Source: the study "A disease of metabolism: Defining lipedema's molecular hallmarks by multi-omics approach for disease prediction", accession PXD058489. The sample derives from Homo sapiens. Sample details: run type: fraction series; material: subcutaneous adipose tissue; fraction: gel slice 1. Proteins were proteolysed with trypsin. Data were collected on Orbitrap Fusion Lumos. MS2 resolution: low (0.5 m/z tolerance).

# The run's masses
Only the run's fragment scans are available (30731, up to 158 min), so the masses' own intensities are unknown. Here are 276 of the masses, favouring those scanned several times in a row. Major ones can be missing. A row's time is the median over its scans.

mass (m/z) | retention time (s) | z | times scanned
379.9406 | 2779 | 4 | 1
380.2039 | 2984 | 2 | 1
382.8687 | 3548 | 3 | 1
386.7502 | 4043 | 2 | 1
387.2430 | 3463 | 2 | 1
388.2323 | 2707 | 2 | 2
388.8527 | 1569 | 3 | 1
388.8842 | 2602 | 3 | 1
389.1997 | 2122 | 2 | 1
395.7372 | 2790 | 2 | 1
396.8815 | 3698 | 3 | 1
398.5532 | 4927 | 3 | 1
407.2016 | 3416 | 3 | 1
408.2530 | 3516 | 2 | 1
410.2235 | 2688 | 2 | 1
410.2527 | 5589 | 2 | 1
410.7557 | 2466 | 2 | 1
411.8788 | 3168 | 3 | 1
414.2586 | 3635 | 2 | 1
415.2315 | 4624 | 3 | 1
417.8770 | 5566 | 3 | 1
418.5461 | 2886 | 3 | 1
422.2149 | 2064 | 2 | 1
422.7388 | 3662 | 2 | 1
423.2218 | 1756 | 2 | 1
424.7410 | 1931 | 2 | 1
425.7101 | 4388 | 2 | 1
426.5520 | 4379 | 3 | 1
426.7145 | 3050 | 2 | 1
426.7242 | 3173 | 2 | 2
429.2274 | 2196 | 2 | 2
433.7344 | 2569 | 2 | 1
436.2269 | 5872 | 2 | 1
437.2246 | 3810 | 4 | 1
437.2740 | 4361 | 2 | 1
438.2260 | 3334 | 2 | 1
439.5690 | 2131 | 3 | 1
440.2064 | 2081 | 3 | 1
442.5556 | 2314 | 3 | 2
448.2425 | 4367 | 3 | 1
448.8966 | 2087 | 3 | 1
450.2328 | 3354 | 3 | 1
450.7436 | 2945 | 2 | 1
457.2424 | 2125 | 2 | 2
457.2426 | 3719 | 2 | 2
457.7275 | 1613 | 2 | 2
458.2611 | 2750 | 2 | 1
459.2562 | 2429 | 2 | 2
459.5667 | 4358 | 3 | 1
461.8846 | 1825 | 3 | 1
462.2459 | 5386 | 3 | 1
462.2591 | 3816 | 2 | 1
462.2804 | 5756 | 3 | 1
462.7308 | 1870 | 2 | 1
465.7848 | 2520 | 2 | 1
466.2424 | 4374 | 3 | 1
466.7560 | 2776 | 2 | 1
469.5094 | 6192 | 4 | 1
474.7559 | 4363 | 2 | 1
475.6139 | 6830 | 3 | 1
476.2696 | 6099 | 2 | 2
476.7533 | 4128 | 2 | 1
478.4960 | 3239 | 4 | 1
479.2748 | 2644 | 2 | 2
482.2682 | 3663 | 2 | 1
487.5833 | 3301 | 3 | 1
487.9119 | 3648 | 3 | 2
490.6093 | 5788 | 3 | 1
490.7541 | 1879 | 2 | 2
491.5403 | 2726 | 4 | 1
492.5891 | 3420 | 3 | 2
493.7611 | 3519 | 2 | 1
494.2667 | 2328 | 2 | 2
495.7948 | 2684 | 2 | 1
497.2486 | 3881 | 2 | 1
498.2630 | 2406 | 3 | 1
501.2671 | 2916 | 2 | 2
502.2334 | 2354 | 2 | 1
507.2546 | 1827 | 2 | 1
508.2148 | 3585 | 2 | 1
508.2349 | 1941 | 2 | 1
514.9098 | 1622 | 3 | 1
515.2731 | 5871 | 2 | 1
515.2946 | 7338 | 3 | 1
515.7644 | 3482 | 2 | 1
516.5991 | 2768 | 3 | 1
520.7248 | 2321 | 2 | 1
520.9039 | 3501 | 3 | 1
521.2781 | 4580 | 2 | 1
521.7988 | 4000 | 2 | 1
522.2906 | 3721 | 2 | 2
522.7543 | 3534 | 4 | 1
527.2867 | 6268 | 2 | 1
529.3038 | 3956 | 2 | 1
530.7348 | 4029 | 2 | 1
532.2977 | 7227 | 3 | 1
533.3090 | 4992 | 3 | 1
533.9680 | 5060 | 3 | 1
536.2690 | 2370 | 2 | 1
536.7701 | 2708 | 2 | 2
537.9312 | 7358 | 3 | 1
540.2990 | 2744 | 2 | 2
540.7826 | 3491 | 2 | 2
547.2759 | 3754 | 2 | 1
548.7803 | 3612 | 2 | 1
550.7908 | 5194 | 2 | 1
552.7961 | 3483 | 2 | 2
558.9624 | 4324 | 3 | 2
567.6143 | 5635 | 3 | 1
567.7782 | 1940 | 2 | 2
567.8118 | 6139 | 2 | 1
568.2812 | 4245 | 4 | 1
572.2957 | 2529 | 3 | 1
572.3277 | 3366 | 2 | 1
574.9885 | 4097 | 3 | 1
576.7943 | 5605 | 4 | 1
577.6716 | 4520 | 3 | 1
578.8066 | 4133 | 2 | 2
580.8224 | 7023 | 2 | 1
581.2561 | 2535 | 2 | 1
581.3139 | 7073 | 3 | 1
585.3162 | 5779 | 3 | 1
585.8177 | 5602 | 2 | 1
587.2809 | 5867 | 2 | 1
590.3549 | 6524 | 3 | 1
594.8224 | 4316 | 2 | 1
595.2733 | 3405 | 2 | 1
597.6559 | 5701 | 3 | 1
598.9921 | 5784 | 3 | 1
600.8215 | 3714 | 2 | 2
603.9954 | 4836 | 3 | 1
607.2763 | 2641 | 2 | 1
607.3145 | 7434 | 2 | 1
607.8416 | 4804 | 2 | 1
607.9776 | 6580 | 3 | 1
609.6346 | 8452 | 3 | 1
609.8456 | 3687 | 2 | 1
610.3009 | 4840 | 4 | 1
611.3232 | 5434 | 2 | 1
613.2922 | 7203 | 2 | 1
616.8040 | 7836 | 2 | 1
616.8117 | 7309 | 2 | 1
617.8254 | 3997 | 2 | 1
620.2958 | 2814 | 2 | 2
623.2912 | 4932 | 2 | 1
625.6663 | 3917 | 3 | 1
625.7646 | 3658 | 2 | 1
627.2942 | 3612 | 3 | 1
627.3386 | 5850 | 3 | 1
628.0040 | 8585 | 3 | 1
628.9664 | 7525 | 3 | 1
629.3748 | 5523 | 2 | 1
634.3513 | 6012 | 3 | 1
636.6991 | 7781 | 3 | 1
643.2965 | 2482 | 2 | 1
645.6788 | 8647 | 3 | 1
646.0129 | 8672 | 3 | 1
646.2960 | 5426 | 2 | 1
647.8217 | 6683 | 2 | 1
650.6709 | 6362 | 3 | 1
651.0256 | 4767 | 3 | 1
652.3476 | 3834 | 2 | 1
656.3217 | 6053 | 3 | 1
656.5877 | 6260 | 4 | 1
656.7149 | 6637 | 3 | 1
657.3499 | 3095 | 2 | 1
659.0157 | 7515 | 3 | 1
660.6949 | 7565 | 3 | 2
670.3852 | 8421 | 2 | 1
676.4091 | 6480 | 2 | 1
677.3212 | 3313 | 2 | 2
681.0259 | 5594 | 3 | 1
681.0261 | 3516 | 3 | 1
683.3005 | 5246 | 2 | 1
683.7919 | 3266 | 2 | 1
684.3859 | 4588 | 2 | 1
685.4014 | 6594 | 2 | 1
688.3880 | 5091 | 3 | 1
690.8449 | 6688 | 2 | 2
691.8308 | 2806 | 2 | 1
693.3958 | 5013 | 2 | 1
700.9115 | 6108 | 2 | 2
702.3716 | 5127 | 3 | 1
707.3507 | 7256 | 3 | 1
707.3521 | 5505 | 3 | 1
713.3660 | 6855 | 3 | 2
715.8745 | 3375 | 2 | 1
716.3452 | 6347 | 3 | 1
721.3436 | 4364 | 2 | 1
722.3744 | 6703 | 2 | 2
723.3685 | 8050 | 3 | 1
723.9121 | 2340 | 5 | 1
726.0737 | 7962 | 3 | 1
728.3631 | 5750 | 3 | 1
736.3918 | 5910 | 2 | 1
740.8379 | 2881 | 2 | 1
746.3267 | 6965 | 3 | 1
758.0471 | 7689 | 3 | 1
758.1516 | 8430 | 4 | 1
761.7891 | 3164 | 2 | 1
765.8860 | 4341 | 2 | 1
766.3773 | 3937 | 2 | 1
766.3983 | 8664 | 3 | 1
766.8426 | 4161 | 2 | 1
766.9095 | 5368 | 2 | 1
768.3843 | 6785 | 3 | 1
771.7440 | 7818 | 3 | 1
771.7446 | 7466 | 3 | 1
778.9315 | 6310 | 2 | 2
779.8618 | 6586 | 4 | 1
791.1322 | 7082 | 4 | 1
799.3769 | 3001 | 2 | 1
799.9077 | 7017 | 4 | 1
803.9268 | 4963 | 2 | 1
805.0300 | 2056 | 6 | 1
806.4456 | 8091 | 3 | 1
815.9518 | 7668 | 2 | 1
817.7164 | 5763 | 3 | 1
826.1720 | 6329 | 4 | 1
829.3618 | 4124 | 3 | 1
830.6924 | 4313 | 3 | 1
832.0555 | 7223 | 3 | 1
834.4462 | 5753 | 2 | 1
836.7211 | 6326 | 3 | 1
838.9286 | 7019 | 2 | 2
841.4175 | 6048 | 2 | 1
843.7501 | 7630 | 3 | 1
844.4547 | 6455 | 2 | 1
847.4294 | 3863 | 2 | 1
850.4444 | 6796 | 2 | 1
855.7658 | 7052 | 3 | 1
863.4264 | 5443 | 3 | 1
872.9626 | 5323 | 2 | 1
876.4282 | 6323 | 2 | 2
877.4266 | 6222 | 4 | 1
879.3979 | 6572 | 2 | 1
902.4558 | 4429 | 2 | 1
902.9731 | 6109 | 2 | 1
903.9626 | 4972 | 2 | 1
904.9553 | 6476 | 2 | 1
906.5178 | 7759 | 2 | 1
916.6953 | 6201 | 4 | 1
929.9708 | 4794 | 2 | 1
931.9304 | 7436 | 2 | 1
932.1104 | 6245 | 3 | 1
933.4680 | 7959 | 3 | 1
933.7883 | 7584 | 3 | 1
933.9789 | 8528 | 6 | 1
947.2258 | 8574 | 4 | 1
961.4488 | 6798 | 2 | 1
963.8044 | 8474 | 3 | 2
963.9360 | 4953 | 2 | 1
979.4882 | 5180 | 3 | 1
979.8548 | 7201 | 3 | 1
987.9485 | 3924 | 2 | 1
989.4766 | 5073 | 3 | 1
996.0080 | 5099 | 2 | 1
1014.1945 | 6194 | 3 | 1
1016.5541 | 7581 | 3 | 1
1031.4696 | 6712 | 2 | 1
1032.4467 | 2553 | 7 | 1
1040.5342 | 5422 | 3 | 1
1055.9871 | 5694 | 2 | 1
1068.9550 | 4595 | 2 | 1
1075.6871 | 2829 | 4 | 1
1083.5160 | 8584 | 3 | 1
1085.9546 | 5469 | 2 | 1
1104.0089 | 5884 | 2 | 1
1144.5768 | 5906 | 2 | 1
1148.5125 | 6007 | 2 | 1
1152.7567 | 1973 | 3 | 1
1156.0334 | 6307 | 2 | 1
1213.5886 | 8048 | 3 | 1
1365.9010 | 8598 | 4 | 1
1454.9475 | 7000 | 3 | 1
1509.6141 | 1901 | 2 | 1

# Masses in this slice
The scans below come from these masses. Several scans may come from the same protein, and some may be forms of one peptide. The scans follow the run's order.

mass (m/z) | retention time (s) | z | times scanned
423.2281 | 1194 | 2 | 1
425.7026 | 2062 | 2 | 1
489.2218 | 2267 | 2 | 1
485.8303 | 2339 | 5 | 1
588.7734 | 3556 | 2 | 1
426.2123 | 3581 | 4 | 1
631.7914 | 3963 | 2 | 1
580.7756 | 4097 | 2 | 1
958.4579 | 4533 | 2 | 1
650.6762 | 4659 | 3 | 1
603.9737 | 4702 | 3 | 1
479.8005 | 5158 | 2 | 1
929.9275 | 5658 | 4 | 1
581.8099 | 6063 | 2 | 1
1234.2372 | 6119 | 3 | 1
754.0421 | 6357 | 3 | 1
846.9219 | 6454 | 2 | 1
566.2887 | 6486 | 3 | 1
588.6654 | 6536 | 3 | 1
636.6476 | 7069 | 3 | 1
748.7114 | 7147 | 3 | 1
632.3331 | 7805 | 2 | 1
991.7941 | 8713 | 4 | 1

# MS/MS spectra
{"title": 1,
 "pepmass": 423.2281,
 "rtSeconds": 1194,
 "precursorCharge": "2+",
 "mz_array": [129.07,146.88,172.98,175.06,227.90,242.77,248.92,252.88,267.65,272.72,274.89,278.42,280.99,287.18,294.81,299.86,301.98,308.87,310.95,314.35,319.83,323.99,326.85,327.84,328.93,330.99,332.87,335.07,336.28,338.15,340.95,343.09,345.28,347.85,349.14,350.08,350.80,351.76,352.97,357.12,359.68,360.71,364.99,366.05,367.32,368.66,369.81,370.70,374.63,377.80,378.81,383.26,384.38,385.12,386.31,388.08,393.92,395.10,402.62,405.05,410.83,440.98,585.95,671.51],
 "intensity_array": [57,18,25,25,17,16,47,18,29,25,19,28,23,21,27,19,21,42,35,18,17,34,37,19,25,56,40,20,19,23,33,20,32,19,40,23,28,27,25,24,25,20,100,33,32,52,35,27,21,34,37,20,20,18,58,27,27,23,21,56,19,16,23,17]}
Peptide call: DASGALVGR
Chance of being right: 0.60
Close rivals: none found
Protein: Isoform 2 of Zinc finger protein 462 (ZNF462, Q96JM2-2) (or a close relative), if the peptide is right
Annotation: 175.06 y1, 330.99 b4 or y3

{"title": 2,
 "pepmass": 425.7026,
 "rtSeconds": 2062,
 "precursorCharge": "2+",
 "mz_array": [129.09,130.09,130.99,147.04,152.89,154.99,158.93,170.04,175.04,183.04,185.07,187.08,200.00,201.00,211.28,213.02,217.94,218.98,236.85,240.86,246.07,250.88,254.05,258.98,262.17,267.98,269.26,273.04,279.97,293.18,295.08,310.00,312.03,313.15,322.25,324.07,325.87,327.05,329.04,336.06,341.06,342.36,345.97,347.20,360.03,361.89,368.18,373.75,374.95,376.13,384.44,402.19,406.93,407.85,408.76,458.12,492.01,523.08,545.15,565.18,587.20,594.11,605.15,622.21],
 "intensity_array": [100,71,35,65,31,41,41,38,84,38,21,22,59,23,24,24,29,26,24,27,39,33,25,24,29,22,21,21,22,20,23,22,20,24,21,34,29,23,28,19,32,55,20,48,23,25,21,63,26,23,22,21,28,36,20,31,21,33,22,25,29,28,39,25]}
Peptide call: QAEM[Oxidation]EVK
Chance of being right: 0.99
Close rivals: none found
Protein: UBX domain-containing protein 4 (UBXN4, Q92575)
Annotation: 129.09 y1-18, 147.04 y1, 183.04 b2-17, 200.00 b2, 246.07 y2, 312.03 b3-17, 329.04 b3, 587.20 b5-18, 605.15 b5

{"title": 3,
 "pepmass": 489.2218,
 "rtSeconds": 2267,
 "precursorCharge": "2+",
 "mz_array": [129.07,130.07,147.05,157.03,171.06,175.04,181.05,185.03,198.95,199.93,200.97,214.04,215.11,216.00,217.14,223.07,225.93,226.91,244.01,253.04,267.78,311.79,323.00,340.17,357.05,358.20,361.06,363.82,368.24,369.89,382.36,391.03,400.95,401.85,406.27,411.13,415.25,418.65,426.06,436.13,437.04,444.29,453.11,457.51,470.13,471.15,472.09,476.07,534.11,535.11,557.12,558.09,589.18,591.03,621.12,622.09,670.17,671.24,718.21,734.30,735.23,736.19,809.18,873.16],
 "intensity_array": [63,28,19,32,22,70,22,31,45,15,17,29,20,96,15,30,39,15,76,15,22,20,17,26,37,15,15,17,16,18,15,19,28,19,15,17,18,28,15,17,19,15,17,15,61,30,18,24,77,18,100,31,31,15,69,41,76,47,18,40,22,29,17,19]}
Peptide call: NELSPM[Oxidation]DR
Chance of being right: 0.99
Close rivals: none found
Protein: Hormone-sensitive lipase (LIPE, Q05469)
Annotation: 157.03 y1-18, 175.04 y1, 216.00 a2, 225.93 b2-18, 244.01 b2, 267.78 y4^2+, 357.05 b3, 426.06 b4-18, 437.04 y3, 534.11 y4, 535.11 y4 isotope, 621.12 y5, 670.17 b6-18, 734.30 y6, 735.23 y6 isotope

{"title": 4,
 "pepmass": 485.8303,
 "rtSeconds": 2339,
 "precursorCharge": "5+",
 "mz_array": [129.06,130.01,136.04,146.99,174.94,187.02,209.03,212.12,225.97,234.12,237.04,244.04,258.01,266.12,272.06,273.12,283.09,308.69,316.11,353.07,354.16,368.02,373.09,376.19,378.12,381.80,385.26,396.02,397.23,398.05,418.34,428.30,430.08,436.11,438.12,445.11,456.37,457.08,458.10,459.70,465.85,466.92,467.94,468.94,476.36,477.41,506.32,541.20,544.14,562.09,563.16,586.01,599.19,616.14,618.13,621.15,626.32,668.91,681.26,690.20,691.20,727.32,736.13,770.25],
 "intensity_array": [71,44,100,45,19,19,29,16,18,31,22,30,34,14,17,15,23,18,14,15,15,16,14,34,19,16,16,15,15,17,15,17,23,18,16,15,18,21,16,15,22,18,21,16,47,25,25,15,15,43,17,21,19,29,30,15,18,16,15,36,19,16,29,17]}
Peptide call: KDEGEGAAGAGDHKDPSLGAGEAASK
Chance of being right: 0.90
Close rivals: none found
Protein: A-kinase anchor protein 12 (AKAP12, Q02952)
Annotation: 129.06 y1-18, 146.99 y1, 187.02 b3^2+, 225.97 b2-18, 234.12 y2, 244.04 b2, 308.69 b6^2+, 373.09 b3, 376.19 y4, 430.08 b4, 544.14 y6-18, 562.09 y6, 563.16 y6 isotope, 616.14 b6, 690.20 y8, 691.20 y8 isotope, 770.25 y16^2+

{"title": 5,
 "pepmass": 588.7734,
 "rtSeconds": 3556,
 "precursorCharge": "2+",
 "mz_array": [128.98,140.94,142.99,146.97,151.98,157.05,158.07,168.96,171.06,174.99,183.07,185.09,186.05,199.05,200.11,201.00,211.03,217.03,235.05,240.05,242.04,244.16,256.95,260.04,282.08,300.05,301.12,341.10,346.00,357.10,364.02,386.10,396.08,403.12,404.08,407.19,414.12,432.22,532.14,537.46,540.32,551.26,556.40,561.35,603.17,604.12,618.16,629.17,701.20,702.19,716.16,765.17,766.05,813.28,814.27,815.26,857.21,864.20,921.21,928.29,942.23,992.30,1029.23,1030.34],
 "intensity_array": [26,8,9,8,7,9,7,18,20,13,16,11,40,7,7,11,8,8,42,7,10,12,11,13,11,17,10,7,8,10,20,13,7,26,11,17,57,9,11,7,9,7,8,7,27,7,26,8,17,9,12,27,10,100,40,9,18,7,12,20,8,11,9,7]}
Peptide call: M[Oxidation]SEPIAEPMR
Chance of being right: 0.99
Close rivals: none found
Protein: Hormone-sensitive lipase (LIPE, Q05469)
Annotation: 157.05 y1-18, 174.99 y1, 217.03 b2-18, 235.05 b2, 346.00 b3-18, 364.02 b3, 386.10 y3-17, 403.12 y3, 407.19 y7^2+, 532.14 y4, 603.17 y5, 604.12 y5 isotope, 716.16 y6, 813.28 y7, 814.27 y7 isotope, 942.23 y8

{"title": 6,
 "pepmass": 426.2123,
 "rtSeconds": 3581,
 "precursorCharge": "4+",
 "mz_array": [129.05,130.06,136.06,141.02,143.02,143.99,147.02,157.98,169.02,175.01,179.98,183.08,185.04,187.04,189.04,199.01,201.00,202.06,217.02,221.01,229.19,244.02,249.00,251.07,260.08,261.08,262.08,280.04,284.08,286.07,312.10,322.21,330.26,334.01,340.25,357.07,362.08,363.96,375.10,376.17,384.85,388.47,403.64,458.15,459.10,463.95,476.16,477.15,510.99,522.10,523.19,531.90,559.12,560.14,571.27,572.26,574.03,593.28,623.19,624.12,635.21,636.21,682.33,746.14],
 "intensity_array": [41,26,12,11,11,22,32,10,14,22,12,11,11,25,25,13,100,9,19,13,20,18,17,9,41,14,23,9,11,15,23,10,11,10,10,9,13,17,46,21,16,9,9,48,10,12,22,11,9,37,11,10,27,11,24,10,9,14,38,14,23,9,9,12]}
Peptide call: not identified

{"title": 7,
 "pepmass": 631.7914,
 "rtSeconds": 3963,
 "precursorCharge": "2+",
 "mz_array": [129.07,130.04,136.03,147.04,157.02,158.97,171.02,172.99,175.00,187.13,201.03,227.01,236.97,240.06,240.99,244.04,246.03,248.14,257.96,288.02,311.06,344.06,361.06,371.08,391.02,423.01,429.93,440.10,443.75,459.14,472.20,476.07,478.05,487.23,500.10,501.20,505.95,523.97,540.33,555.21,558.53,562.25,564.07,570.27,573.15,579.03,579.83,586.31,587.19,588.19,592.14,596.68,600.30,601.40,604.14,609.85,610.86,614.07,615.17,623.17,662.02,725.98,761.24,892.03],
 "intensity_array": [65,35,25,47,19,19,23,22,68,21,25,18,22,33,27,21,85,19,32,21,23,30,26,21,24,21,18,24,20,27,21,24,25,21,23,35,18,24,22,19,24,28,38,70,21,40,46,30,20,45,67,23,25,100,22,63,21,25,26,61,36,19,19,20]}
Peptide call: AGELMVGEDDAR
Chance of being right: 0.90
Close rivals: none found
Protein: Stabilin-1 (STAB1, Q9NY15)
Annotation: 129.07 b2, 157.02 y1-18, 175.00 y1, 240.06 b3-18, 246.03 y2, 257.96 b3, 344.06 y3-17, 361.06 y3, 371.08 b4, 476.07 y4, 623.17 parent-18^2+, 662.02 y6, 761.24 y7

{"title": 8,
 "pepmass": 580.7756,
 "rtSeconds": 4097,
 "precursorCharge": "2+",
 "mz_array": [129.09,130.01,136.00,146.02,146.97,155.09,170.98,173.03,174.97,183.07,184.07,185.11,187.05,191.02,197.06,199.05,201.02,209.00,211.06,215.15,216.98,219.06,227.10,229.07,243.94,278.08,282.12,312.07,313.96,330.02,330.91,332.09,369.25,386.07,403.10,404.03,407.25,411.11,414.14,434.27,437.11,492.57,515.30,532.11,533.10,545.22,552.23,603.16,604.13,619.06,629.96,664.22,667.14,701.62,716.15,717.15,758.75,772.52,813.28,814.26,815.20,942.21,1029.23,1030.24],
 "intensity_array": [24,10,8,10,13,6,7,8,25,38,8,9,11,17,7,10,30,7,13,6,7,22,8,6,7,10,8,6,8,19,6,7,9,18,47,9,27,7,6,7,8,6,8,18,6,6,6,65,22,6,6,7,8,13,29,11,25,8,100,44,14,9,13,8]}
Compared with scan 5, this peptide measures about 16.00 Da lighter. Shared peaks include that scan's y1, y3, y4, y5, y6, y7, y7^2+ and y8. Shifted by that mass: scan 5's b2 to 219.06.
Peptide call: MSEPIAEPMR
Chance of being right: 0.99
Close rivals: none found
Protein: Hormone-sensitive lipase (LIPE, Q05469)
Annotation: 174.97 y1, 191.02 a2, 201.02 b2-18, 219.06 b2, 330.02 b3-18, 386.07 y3-17, 403.10 y3, 404.03 y3 isotope, 407.25 y7^2+, 532.11 y4, 533.10 y4 isotope, 603.16 y5, 604.13 y5 isotope, 716.15 y6, 717.15 y6 isotope, 813.28 y7, 814.26 y7 isotope, 942.21 y8, 1029.23 y9, 1030.24 y9 isotope

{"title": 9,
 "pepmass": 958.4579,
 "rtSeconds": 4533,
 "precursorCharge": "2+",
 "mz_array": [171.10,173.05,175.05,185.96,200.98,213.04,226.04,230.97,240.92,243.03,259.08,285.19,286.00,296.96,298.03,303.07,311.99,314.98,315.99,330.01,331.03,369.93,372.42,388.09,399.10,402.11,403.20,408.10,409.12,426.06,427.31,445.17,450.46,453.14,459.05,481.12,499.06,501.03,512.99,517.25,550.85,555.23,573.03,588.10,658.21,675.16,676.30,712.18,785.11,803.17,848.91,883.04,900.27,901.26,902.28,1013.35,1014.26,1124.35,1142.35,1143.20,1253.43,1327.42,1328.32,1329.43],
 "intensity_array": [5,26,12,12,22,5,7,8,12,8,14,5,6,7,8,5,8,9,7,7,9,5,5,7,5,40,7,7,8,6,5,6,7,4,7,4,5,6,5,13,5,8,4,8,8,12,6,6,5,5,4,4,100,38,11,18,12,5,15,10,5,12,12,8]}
Peptide call: SLEEEGQELPQSADVQR via the M+1 peak
Chance of being right: 0.90
Close rivals: none found
Protein: Nestin (NES, P48681)
Annotation: 173.05 a2, 175.05 y1, 200.98 b2, 286.00 y2-17, 303.07 y2, 311.99 b3-18, 330.01 b3, 402.11 y3, 403.20 y3 isotope, 459.05 b4, 499.06 y4-18, 517.25 y4, 588.10 b5 or y5, 658.21 y6-17, 675.16 y6, 676.30 y6 isotope, 803.17 y7, 900.27 y8, 901.26 y8 isotope, 1013.35 y9, 1014.26 y9 isotope, 1124.35 y10-18, 1142.35 y10, 1143.20 y10 isotope, 1253.43 y11-17, 1327.42 b12 or y12

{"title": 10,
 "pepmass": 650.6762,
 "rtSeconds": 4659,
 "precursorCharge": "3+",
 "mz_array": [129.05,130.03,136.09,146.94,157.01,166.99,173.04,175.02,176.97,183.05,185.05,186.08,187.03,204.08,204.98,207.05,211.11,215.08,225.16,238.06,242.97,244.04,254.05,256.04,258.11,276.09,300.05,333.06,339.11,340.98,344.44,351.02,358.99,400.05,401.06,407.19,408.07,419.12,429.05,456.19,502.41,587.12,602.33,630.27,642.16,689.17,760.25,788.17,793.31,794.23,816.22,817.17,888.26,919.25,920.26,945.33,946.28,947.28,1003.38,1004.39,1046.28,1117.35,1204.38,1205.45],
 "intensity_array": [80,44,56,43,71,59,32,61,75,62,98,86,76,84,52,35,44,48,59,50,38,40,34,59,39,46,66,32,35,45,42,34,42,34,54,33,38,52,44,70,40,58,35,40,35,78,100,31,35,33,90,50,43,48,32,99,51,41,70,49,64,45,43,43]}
Peptide call: RSSQGATQMPLYSSPIVK
Chance of being right: 0.99
Close rivals: none found
Protein: Hormone-sensitive lipase (LIPE, Q05469)
Annotation: 129.05 a1 or y1-18, 136.09 imm. Y, 146.94 y1, 244.04 b2, 358.99 y3, 456.19 y4, 502.41 y9^2+, 587.12 b6, 630.27 y6, 793.31 y7, 816.22 b8, 817.17 b8 isotope, 1003.38 y9, 1004.39 y9 isotope

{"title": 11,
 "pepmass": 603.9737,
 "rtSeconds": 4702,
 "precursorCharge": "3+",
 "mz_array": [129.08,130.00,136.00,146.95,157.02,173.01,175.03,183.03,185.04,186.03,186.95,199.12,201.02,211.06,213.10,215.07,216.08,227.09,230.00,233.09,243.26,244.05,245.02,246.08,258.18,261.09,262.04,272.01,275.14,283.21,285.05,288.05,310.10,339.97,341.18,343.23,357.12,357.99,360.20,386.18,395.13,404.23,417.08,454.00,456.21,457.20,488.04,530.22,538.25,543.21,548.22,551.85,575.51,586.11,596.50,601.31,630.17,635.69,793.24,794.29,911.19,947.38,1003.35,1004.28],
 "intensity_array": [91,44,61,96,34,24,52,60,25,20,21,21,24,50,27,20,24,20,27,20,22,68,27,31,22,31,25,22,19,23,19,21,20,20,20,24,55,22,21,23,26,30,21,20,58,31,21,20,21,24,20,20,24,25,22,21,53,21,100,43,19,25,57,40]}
Against scan 10, this peptide measures about 140.11 Da lighter. The peaks in common include that scan's y1, y4, y6, y7 and y9.
Peptide call: SSQGATQM[Oxidation]PLYSSPIVK
Chance of being right: 0.99
Close rivals: none found
Protein: Hormone-sensitive lipase (LIPE, Q05469)
Annotation: 129.08 y1-18, 136.00 imm. Y, 146.95 y1, 157.02 b2-18, 175.03 b2, 246.08 y2, 272.01 y5^2+, 285.05 b3-18, 341.18 y3-18, 360.20 b4, 395.13 b8-18^2+, 404.23 b8^2+, 454.00 y8^2+, 456.21 y4, 543.21 y5, 630.17 y6, 793.24 y7, 794.29 y7 isotope, 1003.35 y9, 1004.28 y9 isotope

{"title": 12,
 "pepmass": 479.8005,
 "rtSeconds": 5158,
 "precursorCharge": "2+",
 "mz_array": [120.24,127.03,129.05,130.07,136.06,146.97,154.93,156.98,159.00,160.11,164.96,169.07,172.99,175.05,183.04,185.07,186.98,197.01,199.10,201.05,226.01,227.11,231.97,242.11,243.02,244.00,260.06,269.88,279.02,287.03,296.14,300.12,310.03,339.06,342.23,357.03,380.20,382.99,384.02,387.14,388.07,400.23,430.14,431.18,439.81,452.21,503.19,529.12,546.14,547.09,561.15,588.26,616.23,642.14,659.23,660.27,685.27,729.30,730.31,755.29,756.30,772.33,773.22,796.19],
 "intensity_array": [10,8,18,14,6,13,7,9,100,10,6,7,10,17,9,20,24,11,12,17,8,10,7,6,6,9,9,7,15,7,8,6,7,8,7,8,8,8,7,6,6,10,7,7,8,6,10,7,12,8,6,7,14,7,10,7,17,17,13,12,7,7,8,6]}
Peptide call: GTALDIKIK
Chance of being right: 0.99
Close rivals: none found
Protein: Vacuolar protein sorting-associated protein 26C (VPS26C, O14972)
Annotation: 129.05 y1-18, 146.97 y1, 159.00 b2, 242.11 y2-18, 260.06 y2, 388.07 y3, 430.14 a5, 616.23 y5, 729.30 y6

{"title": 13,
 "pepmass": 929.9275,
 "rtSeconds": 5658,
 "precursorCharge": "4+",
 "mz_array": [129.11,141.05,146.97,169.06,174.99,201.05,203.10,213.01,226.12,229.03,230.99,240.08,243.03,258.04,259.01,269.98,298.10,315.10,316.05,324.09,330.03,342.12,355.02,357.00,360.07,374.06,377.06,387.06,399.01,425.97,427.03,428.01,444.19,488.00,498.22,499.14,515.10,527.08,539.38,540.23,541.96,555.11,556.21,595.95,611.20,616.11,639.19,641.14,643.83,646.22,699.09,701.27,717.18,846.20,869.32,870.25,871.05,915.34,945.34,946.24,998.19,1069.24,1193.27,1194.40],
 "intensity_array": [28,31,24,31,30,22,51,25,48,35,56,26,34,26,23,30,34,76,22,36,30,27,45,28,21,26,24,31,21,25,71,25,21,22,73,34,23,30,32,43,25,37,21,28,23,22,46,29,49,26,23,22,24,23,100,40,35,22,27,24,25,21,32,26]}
Peptide call: TEEQKTEVEETAGSVPAEELVEM[Oxidation]DAEPQEAEPAK
Chance of being right: 0.99
Close rivals: none found
Protein: A-kinase anchor protein 12 (AKAP12, Q02952)
Annotation: 129.11 y1-18, 146.97 y1, 201.05 y2-17, 203.10 a2, 213.01 b2-18, 230.99 b2, 258.04 y5^2+, 315.10 y3, 342.12 b3-18, 360.07 b3, 444.19 y4, 488.00 b4, 515.10 y5, 616.11 b5, 717.18 b6, 846.20 b7, 869.32 y8, 870.25 y8 isotope, 945.34 b8, 998.19 y9, 1069.24 y10, 1193.27 b22^2+

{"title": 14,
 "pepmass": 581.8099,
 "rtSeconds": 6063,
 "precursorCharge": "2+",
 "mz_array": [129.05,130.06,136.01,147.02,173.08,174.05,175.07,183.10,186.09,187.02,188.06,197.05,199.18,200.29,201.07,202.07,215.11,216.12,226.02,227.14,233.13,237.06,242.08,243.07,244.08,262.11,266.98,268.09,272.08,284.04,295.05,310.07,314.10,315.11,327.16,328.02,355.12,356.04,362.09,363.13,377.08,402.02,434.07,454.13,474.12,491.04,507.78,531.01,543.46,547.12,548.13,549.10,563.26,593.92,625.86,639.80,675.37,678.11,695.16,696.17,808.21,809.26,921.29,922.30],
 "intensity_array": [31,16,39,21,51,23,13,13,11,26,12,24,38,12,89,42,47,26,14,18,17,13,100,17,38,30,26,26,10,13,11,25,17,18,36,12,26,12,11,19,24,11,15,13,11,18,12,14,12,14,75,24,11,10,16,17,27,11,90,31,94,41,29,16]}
Peptide call: AGLILFGNDDK
Chance of being right: 0.99
Close rivals: none found
Protein: Cytosolic 10-formyltetrahydrofolate dehydrogenase (ALDH1L1, O75891)
Annotation: 129.05 b2, 147.02 y1, 242.08 b3, 262.11 y2, 327.16 a4, 355.12 b4, 377.08 y3, 474.12 y4-17, 491.04 y4, 548.13 y5, 549.10 y5 isotope, 695.16 y6, 696.17 y6 isotope, 808.21 y7, 809.26 y7 isotope, 921.29 y8, 922.30 y8 isotope

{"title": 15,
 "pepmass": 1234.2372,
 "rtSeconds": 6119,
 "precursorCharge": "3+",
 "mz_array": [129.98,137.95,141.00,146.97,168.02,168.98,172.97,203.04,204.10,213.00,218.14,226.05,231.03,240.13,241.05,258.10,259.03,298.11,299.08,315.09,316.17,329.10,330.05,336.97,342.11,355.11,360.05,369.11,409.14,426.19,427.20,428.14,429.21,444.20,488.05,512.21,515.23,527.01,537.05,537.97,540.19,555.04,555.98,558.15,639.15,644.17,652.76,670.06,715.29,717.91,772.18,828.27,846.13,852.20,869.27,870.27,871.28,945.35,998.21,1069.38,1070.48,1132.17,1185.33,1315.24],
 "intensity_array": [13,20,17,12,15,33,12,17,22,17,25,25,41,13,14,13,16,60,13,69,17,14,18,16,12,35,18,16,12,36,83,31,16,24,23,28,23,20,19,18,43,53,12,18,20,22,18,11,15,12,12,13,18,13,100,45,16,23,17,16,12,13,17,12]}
Relative to scan 13, the neutral mass is about 15.99 Da lighter. Shared peaks include scan 13's y1, y3, y4, y5, y5^2+, y8, y9 and y10.
Peptide call: TEEQKTEVEETAGSVPAEELVEMDAEPQEAEPAK
Chance of being right: 0.99
Close rivals: none found
Protein: A-kinase anchor protein 12 (AKAP12, Q02952)
Annotation: 129.98 y1-17, 146.97 y1, 203.04 a2, 213.00 b2-18, 218.14 y2, 231.03 b2, 258.10 y5^2+, 298.11 y3-17, 315.09 y3, 342.11 b3-18, 360.05 b3, 444.20 y4, 488.05 b4, 515.23 y5, 644.17 y6, 652.76 b11^2+, 772.18 y7, 828.27 b7-18, 846.13 b7, 869.27 y8, 870.27 y8 isotope, 945.35 b8, 998.21 y9, 1069.38 y10, 1070.48 y10 isotope

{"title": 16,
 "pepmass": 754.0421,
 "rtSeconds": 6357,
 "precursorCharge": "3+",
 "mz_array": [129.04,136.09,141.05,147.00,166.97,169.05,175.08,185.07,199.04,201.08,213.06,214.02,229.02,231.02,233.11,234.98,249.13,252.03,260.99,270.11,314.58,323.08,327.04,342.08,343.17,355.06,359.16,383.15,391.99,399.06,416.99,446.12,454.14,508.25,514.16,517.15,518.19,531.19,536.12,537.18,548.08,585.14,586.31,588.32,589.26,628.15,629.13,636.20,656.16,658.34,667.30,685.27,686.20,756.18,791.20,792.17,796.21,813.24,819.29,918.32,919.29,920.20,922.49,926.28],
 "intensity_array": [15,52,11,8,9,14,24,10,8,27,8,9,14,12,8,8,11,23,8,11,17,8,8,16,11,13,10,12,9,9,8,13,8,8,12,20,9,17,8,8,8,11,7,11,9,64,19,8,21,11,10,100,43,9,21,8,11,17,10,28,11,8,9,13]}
Peptide call: VPDGIMAAYPATM[Oxidation]LQPAASPSR
Chance of being right: 0.85
Close rivals: VPDGIM[Oxidation]AAYPATMLQPAASPSR (0.05)
The fragments leave the site open.
Protein: Hormone-sensitive lipase (LIPE, Q05469)
Annotation (top candidate): 136.09 imm. Y, 169.05 a2, 175.08 y1, 342.08 y3-17, 359.16 y3, 446.12 y4, 454.14 a5, 508.25 b10^2+, 517.15 y5, 585.14 b12-18^2+ or a6, 667.30 y7-18, 685.27 y7, 686.20 y7 isotope, 813.24 y8, 918.32 b9, 919.29 b9 isotope, 926.28 y9

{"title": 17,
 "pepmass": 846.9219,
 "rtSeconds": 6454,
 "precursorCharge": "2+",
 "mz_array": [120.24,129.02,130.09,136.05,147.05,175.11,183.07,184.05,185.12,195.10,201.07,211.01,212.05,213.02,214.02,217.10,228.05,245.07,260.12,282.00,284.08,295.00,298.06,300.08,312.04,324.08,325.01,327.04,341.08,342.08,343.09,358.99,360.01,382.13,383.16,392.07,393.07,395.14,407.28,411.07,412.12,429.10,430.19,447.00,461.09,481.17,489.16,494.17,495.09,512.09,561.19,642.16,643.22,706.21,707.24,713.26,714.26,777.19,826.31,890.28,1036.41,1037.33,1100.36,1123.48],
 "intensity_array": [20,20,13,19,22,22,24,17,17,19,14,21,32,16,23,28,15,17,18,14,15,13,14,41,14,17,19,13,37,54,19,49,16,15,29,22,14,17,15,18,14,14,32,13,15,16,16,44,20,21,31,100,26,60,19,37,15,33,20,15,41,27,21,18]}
Peptide call: NPFM[Oxidation]SPLLAPDSM[Oxidation]LK
Chance of being right: 0.99
Close rivals: none found
Protein: Hormone-sensitive lipase (LIPE, Q05469)
Annotation: 129.02 y1-18, 147.05 y1, 195.10 b2-17, 212.05 b2, 260.12 y2, 341.08 b3-18, 342.08 b3-17, 358.99 b3, 360.01 b3 isotope, 407.28 y3, 489.16 b4-17, 494.17 y4, 495.09 y4 isotope, 706.21 y6, 707.24 y6 isotope, 777.19 y7, 890.28 y8, 1100.36 y10

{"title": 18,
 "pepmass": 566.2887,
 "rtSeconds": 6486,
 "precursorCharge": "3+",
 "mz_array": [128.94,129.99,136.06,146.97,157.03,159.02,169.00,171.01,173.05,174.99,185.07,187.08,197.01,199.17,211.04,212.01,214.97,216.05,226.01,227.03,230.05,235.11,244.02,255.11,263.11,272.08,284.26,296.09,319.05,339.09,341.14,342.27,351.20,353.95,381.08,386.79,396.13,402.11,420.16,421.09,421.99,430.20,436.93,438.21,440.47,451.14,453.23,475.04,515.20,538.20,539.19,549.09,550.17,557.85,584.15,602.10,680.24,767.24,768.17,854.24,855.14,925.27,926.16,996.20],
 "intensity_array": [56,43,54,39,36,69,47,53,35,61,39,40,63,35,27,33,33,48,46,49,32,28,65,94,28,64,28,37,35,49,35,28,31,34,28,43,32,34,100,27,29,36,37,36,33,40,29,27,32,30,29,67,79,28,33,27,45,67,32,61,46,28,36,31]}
Peptide call: NETGLSVAASSLFTSGR
Chance of being right: 0.99
Close rivals: none found
Protein: Hormone-sensitive lipase (LIPE, Q05469)
Annotation: 157.03 y1-18, 174.99 y1, 211.04 y4^2+, 216.05 a2, 226.01 b2-18, 244.02 b2, 284.26 y5^2+, 319.05 y3, 386.79 b8^2+, 402.11 b4, 420.16 y4, 421.09 y4 isotope, 421.99 b9^2+, 515.20 b5, 602.10 b6, 680.24 y6, 767.24 y7, 768.17 y7 isotope, 854.24 y8, 925.27 y9

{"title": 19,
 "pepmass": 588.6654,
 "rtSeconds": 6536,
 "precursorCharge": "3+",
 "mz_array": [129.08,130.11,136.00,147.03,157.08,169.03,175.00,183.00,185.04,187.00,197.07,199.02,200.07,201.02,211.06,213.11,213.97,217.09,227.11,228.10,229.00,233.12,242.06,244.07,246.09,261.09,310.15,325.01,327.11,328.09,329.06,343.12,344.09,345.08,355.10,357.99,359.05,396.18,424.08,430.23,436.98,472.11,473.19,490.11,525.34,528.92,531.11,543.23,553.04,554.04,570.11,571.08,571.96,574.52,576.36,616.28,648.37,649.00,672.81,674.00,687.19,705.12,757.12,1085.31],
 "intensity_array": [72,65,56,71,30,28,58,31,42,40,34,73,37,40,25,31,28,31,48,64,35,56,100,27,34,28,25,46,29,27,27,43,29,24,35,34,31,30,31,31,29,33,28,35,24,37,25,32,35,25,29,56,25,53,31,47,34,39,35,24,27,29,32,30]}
Peptide call: AGLILFGNDDKM[Oxidation]LLVK via the M+1 peak
Chance of being right: 0.99
Close rivals: none found
Protein: Cytosolic 10-formyltetrahydrofolate dehydrogenase (ALDH1L1, O75891)
Annotation: 129.08 b2 or y1-18, 147.03 y1, 228.10 y2-18, 242.06 b3, 246.09 y2, 310.15 y5^2+, 355.10 b4, 472.11 y4, 648.37 y11^2+, 705.12 y12^2+

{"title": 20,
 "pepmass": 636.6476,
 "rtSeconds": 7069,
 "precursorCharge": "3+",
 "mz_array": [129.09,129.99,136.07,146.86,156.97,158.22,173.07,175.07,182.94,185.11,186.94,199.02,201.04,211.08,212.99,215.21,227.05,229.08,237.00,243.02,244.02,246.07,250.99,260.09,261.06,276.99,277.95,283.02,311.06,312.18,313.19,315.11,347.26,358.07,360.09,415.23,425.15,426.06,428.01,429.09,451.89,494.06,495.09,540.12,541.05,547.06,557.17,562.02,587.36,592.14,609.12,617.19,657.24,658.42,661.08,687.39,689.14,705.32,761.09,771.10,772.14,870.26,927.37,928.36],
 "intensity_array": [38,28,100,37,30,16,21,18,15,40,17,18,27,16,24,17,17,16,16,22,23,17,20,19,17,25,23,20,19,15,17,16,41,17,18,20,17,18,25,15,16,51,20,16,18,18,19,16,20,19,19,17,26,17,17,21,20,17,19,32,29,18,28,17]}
Peptide call: IAQDLEM[Oxidation]YGVNYFSIK via the M+1 peak
Chance of being right: 0.90
Close rivals: none found
Protein: Moesin (MSN, P26038)
Annotation: 129.09 y1-18, 136.07 imm. Y, 146.86 y1, 156.97 a2, 185.11 b2, 243.02 y2-17, 260.09 y2, 313.19 b3, 347.26 y3, 428.01 b4, 494.06 y4, 495.09 y4 isotope, 541.05 b5, 657.24 y5, 771.10 y6, 870.26 y7, 927.37 y8, 928.36 y8 isotope

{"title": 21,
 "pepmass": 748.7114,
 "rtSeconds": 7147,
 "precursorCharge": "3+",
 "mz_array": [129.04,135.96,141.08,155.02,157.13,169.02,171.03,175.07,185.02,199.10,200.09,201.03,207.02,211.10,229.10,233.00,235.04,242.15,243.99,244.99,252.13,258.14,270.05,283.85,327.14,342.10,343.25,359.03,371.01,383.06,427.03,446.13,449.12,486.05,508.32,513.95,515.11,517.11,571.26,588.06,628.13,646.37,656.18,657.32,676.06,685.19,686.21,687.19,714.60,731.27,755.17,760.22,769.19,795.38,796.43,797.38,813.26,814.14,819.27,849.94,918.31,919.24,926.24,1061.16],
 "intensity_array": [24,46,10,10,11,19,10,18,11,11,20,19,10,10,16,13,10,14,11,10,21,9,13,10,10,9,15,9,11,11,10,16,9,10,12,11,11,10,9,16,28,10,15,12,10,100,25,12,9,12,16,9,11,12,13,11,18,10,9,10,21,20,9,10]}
Relative to scan 16, this peptide measures about 15.99 Da lighter. Recurring here: scan 16's b9, y1, y3, y4, y5, y7, y8 and y9.
Peptide call: VPDGIMAAYPATMLQPAASPSR
Chance of being right: 0.90
Close rivals: none found
Protein: Hormone-sensitive lipase (LIPE, Q05469)
Annotation: 135.96 imm. Y, 169.02 a2, 175.07 y1, 243.99 y2-18, 343.25 y7^2+, 359.03 y3, 446.13 y4, 517.11 y5, 588.06 y6, 656.18 a7, 685.19 y7, 686.21 y7 isotope, 755.17 b8, 813.26 y8, 814.14 y8 isotope, 918.31 b9, 926.24 y9

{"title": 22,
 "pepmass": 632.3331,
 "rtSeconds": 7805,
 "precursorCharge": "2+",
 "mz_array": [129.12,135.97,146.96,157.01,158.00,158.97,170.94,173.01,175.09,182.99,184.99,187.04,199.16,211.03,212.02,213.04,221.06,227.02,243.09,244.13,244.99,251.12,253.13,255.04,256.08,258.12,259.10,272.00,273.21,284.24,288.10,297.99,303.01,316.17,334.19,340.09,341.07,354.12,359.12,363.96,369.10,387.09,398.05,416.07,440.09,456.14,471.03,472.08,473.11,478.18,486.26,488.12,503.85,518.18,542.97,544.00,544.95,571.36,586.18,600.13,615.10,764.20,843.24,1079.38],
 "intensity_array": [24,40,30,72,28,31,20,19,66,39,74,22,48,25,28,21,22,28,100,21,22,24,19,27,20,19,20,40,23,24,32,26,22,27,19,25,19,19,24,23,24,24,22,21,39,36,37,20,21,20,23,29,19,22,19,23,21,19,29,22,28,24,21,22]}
Peptide call: ALSIDFEEALR
Chance of being right: 0.99
Close rivals: none found
Protein: BTB/POZ domain-containing protein 16 (BTBD16, Q32M84)
Annotation: 157.01 a2 or y1-18, 175.09 y1, 184.99 b2, 272.00 b3, 288.10 y2, 359.12 y3, 440.09 y7^2+, 488.12 y4, 600.13 y5-17, 764.20 y6, 1079.38 y9

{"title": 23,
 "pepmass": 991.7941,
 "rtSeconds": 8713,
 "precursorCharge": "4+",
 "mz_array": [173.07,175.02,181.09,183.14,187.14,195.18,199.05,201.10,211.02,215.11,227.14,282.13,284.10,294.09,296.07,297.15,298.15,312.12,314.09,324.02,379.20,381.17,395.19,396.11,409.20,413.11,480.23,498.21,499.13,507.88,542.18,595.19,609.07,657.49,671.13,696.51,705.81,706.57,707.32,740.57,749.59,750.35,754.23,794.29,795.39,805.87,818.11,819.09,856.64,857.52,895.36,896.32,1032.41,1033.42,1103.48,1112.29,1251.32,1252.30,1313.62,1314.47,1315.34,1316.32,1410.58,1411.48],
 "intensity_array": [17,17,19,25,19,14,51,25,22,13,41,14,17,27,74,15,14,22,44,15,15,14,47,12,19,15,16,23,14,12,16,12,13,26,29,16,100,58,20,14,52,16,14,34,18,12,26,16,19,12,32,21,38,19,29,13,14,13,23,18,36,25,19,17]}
Peptide call: LLSLPPEAFEM[Oxidation]PLTADPTLTVTISPPLAHTGPGPVLVR
Chance of being right: 0.90
Close rivals: none found
Protein: Hormone-sensitive lipase (LIPE, Q05469)
Annotation: 175.02 y1, 199.05 a2, 227.14 b2, 296.07 b3-18, 314.09 b3, 409.20 b4-18, 657.49 y13^2+, 705.81 y14^2+, 749.59 y15^2+, 794.29 y8, 795.39 y8 isotope, 805.87 y16^2+, 856.64 y17^2+, 895.36 y9, 896.32 y9 isotope, 1032.41 y10, 1033.42 y10 isotope, 1103.48 y11, 1112.29 y22^2+, 1313.62 y13, 1314.47 y13 isotope, 1410.58 y14, 1411.48 y14 isotope

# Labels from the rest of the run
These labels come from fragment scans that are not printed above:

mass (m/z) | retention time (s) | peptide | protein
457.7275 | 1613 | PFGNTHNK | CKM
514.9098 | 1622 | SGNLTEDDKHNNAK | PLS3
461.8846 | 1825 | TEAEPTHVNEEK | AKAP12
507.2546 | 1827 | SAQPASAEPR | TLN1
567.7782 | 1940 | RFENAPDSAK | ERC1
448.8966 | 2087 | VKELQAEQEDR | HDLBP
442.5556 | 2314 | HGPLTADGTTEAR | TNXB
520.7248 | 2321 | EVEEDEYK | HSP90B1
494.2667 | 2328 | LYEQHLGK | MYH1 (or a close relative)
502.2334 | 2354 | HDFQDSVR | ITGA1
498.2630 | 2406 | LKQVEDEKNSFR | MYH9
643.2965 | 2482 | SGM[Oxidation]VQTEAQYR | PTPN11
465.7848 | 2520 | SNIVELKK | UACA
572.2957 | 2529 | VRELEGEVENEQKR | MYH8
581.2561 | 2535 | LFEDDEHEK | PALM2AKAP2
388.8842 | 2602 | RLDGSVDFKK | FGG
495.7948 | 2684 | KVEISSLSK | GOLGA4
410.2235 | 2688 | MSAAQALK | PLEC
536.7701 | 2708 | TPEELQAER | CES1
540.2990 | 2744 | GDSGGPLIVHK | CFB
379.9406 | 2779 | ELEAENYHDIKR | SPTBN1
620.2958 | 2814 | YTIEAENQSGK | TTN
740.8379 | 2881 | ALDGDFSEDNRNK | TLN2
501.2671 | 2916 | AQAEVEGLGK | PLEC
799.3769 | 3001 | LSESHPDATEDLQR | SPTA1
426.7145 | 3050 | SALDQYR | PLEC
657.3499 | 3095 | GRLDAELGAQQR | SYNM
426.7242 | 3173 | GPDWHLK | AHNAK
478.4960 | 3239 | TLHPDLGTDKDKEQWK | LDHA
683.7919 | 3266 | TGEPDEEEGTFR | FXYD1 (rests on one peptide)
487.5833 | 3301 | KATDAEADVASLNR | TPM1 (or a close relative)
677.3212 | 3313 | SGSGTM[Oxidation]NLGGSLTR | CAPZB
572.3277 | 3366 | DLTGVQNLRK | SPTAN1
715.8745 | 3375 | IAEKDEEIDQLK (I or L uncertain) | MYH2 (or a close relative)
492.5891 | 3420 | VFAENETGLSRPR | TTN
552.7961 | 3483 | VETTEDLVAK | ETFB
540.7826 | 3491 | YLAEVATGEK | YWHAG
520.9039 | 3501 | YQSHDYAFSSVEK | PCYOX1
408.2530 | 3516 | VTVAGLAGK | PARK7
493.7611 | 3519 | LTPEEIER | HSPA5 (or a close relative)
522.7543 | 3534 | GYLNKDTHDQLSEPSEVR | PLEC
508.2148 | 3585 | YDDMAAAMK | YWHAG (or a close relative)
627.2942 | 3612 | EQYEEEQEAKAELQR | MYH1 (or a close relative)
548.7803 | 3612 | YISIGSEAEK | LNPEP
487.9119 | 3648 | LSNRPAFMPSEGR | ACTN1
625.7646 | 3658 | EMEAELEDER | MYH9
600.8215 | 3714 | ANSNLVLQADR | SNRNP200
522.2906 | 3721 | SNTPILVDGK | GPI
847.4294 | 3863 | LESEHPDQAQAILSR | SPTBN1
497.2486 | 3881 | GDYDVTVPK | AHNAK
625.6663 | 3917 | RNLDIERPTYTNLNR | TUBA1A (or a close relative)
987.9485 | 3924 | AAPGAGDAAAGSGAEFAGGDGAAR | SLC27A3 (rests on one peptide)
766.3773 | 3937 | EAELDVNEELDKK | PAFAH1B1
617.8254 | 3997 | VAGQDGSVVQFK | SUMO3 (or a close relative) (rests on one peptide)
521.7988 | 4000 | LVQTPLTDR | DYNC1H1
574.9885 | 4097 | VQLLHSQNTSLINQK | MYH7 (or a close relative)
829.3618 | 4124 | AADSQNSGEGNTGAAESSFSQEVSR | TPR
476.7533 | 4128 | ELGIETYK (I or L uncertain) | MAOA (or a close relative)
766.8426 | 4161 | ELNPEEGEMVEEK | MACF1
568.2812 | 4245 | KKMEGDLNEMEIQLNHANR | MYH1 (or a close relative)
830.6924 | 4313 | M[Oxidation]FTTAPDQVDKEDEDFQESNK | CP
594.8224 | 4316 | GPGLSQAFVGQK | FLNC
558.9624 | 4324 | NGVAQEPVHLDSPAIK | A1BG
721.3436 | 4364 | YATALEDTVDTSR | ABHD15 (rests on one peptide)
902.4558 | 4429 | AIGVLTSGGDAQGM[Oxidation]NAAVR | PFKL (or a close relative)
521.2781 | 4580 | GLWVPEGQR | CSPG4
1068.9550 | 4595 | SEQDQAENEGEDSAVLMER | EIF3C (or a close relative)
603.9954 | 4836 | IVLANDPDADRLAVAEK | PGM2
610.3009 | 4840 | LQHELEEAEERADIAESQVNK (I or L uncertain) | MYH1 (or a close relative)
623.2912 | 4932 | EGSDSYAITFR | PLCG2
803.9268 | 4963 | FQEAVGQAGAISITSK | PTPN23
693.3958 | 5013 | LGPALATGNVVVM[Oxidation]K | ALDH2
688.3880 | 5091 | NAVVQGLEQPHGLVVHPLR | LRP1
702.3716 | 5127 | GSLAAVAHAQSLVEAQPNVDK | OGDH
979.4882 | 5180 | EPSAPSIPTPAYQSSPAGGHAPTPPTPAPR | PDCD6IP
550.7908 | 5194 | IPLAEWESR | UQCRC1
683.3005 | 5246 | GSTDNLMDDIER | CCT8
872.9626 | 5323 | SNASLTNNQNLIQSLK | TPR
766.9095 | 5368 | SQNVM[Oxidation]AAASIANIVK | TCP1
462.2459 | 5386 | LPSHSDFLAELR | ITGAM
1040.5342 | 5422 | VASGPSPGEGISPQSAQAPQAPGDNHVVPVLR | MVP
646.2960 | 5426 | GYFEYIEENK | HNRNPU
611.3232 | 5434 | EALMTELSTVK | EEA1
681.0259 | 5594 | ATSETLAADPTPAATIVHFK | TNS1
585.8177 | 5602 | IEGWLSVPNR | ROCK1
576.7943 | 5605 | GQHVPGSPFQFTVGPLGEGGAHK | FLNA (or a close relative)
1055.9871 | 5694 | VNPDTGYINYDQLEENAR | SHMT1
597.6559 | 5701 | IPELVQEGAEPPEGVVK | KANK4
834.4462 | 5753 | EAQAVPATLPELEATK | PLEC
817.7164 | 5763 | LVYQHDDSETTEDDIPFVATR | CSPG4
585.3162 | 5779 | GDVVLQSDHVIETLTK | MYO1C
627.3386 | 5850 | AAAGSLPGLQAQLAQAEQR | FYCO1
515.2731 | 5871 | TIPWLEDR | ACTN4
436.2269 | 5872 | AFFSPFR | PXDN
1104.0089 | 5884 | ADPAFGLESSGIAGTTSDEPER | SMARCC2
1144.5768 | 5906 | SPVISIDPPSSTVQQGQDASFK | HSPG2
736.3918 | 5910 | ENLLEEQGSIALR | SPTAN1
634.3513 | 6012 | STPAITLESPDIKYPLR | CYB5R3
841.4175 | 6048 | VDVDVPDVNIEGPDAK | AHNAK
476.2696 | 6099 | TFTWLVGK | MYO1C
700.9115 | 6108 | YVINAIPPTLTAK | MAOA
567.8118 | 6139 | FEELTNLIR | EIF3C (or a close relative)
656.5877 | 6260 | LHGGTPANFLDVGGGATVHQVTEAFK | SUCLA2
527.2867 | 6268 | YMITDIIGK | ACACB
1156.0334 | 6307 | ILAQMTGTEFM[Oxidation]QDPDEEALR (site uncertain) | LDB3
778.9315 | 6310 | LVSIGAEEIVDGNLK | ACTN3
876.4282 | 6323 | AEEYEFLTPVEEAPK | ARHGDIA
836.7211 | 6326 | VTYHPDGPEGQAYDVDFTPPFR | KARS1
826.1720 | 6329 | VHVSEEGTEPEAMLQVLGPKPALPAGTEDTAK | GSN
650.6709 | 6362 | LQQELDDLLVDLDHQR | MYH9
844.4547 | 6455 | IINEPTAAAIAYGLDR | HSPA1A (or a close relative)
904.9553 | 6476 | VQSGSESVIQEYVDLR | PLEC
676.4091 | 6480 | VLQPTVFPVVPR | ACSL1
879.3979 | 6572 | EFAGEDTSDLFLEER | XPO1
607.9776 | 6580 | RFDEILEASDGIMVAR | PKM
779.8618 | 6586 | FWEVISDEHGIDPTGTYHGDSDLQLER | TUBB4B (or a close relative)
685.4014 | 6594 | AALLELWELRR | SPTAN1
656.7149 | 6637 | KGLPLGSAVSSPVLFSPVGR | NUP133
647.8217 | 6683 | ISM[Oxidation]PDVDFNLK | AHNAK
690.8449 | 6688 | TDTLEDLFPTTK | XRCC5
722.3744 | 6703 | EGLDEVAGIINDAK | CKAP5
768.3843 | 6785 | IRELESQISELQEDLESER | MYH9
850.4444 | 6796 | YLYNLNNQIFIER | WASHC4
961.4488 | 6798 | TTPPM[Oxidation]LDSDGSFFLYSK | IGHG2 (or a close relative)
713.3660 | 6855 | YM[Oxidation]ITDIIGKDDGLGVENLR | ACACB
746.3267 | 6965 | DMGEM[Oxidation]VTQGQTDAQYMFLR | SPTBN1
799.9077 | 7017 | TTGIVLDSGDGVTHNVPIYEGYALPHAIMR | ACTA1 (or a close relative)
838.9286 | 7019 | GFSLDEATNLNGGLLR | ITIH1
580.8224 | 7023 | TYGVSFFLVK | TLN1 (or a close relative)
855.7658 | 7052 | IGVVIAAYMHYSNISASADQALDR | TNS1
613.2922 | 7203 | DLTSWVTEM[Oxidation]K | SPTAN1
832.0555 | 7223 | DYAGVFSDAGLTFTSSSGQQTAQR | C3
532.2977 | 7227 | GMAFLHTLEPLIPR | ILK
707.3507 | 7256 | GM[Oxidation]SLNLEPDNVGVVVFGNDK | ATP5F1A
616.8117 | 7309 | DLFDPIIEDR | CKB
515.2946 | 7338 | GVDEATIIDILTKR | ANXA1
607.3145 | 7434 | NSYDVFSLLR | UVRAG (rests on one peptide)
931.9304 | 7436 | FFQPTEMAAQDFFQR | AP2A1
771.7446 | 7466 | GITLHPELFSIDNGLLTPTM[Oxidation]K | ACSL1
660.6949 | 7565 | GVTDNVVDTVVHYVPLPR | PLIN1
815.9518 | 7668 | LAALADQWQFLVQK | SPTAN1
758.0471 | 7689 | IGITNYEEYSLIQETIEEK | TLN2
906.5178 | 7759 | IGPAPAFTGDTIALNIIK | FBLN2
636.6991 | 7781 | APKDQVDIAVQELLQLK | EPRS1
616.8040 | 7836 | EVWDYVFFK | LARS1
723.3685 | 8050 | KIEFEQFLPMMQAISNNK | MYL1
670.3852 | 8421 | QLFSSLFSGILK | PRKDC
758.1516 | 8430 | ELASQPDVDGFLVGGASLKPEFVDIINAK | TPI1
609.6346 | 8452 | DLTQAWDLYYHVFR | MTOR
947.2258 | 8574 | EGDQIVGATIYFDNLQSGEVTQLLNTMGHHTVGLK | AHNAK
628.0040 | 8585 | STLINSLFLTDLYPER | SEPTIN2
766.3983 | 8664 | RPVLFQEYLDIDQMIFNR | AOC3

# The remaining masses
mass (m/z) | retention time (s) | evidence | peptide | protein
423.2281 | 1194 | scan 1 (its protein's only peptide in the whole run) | DASGALVGR (uncertain) | ZNF462 (or a close relative), if the peptide is right (rests on one peptide)
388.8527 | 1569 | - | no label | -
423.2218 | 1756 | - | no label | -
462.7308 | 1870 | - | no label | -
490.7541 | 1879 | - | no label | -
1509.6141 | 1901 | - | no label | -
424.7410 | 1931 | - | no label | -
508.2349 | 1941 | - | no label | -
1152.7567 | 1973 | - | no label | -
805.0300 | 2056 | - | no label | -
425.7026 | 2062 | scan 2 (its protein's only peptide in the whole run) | QAEM[Oxidation]EVK | UBXN4 (rests on one peptide)
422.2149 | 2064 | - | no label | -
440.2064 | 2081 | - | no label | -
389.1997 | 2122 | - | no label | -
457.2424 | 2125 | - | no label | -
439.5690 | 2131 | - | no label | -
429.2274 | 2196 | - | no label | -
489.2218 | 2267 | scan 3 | NELSPM[Oxidation]DR | LIPE
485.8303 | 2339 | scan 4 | KDEGEGAAGAGDHKDPSLGAGEAASK | AKAP12
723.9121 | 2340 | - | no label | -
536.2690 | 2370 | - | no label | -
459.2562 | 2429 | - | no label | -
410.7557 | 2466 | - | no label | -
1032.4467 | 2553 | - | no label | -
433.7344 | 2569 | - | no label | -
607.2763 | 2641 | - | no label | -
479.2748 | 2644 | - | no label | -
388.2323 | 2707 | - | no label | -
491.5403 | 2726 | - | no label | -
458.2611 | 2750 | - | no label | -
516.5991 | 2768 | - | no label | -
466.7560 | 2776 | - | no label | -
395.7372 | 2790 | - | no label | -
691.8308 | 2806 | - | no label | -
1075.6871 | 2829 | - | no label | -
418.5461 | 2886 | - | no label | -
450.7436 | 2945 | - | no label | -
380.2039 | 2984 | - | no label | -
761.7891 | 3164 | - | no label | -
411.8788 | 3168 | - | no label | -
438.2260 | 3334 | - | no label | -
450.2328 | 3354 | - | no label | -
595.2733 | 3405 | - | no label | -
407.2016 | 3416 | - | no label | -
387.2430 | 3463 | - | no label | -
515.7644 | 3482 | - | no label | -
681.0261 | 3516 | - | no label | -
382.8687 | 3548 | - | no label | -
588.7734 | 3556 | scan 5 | M[Oxidation]SEPIAEPMR | LIPE
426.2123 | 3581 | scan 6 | no label | -
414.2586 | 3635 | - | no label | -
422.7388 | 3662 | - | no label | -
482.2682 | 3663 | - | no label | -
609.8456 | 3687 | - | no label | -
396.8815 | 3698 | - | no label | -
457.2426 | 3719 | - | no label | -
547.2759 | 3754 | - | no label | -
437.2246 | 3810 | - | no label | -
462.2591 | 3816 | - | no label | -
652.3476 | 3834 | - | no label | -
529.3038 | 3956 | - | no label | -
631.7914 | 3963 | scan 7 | AGELMVGEDDAR | STAB1
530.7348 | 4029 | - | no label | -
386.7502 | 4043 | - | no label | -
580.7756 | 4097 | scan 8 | MSEPIAEPMR | LIPE
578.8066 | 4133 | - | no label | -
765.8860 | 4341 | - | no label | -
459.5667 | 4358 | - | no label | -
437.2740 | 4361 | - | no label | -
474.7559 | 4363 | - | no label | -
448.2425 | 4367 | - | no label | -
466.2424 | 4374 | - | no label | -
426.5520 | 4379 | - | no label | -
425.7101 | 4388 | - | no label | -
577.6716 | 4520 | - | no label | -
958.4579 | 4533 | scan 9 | SLEEEGQELPQSADVQR via the M+1 peak | NES
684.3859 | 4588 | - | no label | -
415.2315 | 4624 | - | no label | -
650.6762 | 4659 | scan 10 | RSSQGATQMPLYSSPIVK | LIPE
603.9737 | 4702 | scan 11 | SSQGATQM[Oxidation]PLYSSPIVK | LIPE
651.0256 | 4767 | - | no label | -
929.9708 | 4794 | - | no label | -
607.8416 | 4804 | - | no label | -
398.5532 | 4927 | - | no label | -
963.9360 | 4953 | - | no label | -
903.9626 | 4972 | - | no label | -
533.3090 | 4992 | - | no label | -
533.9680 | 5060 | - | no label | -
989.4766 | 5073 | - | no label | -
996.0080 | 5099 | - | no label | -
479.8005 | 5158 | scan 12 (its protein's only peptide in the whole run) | GTALDIKIK | VPS26C (rests on one peptide)
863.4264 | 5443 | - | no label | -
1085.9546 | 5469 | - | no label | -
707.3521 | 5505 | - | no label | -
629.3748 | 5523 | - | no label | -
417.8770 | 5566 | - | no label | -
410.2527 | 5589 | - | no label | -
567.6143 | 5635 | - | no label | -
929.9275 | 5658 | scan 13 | TEEQKTEVEETAGSVPAEELVEM[Oxidation]DAEPQEAEPAK | AKAP12
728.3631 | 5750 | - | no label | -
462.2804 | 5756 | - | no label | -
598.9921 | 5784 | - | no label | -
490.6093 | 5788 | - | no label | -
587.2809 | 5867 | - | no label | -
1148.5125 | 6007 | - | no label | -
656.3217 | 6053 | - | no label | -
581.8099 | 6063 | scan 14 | AGLILFGNDDK | ALDH1L1
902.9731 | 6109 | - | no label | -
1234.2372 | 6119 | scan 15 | TEEQKTEVEETAGSVPAEELVEMDAEPQEAEPAK | AKAP12
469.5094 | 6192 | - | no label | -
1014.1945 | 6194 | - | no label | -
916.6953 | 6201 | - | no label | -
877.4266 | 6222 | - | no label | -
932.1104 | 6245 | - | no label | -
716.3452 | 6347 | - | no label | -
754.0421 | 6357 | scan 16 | VPDGIMAAYPATM[Oxidation]LQPAASPSR (site uncertain) | LIPE
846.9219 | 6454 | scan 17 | NPFM[Oxidation]SPLLAPDSM[Oxidation]LK | LIPE
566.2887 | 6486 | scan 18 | NETGLSVAASSLFTSGR | LIPE
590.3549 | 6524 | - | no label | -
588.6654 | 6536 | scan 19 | AGLILFGNDDKM[Oxidation]LLVK via the M+1 peak | ALDH1L1
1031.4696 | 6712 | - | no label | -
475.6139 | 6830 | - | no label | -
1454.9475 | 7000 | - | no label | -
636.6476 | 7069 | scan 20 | IAQDLEM[Oxidation]YGVNYFSIK via the M+1 peak | MSN
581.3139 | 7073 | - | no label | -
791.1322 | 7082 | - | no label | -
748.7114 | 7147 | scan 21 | VPDGIMAAYPATMLQPAASPSR | LIPE
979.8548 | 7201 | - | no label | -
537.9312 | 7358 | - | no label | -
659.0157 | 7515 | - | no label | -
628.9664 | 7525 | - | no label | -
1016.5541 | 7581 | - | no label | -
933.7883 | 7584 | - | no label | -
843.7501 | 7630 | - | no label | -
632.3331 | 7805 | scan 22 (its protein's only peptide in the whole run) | ALSIDFEEALR | BTBD16 (rests on one peptide)
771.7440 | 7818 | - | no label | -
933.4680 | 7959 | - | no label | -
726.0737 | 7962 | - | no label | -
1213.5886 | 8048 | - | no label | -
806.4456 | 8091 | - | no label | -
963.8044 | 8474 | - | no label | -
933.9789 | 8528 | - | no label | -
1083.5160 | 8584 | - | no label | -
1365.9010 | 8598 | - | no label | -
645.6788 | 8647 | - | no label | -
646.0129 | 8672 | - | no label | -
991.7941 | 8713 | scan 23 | LLSLPPEAFEM[Oxidation]PLTADPTLTVTISPPLAHTGPGPVLVR | LIPE

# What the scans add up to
- Scans 3, 5, 8, 10, 11, 16, 17, 18, 21 and 23: 8 peptides of Hormone-sensitive lipase (LIPE, Q05469). These scans cover residues 499-515, 567-604, 745-766, 842-851, 926-933 and 949-981 of its 1076 residues.
- Scans 4, 13 and 15: 2 peptides of A-kinase anchor protein 12 (AKAP12, Q02952). These scans cover residues 203-228 and 428-461 of its 1782 residues.
- Scans 14 and 19: 2 peptides of Cytosolic 10-formyltetrahydrofolate dehydrogenase (ALDH1L1, O75891). These scans cover residues 275-290 of its 902 residues.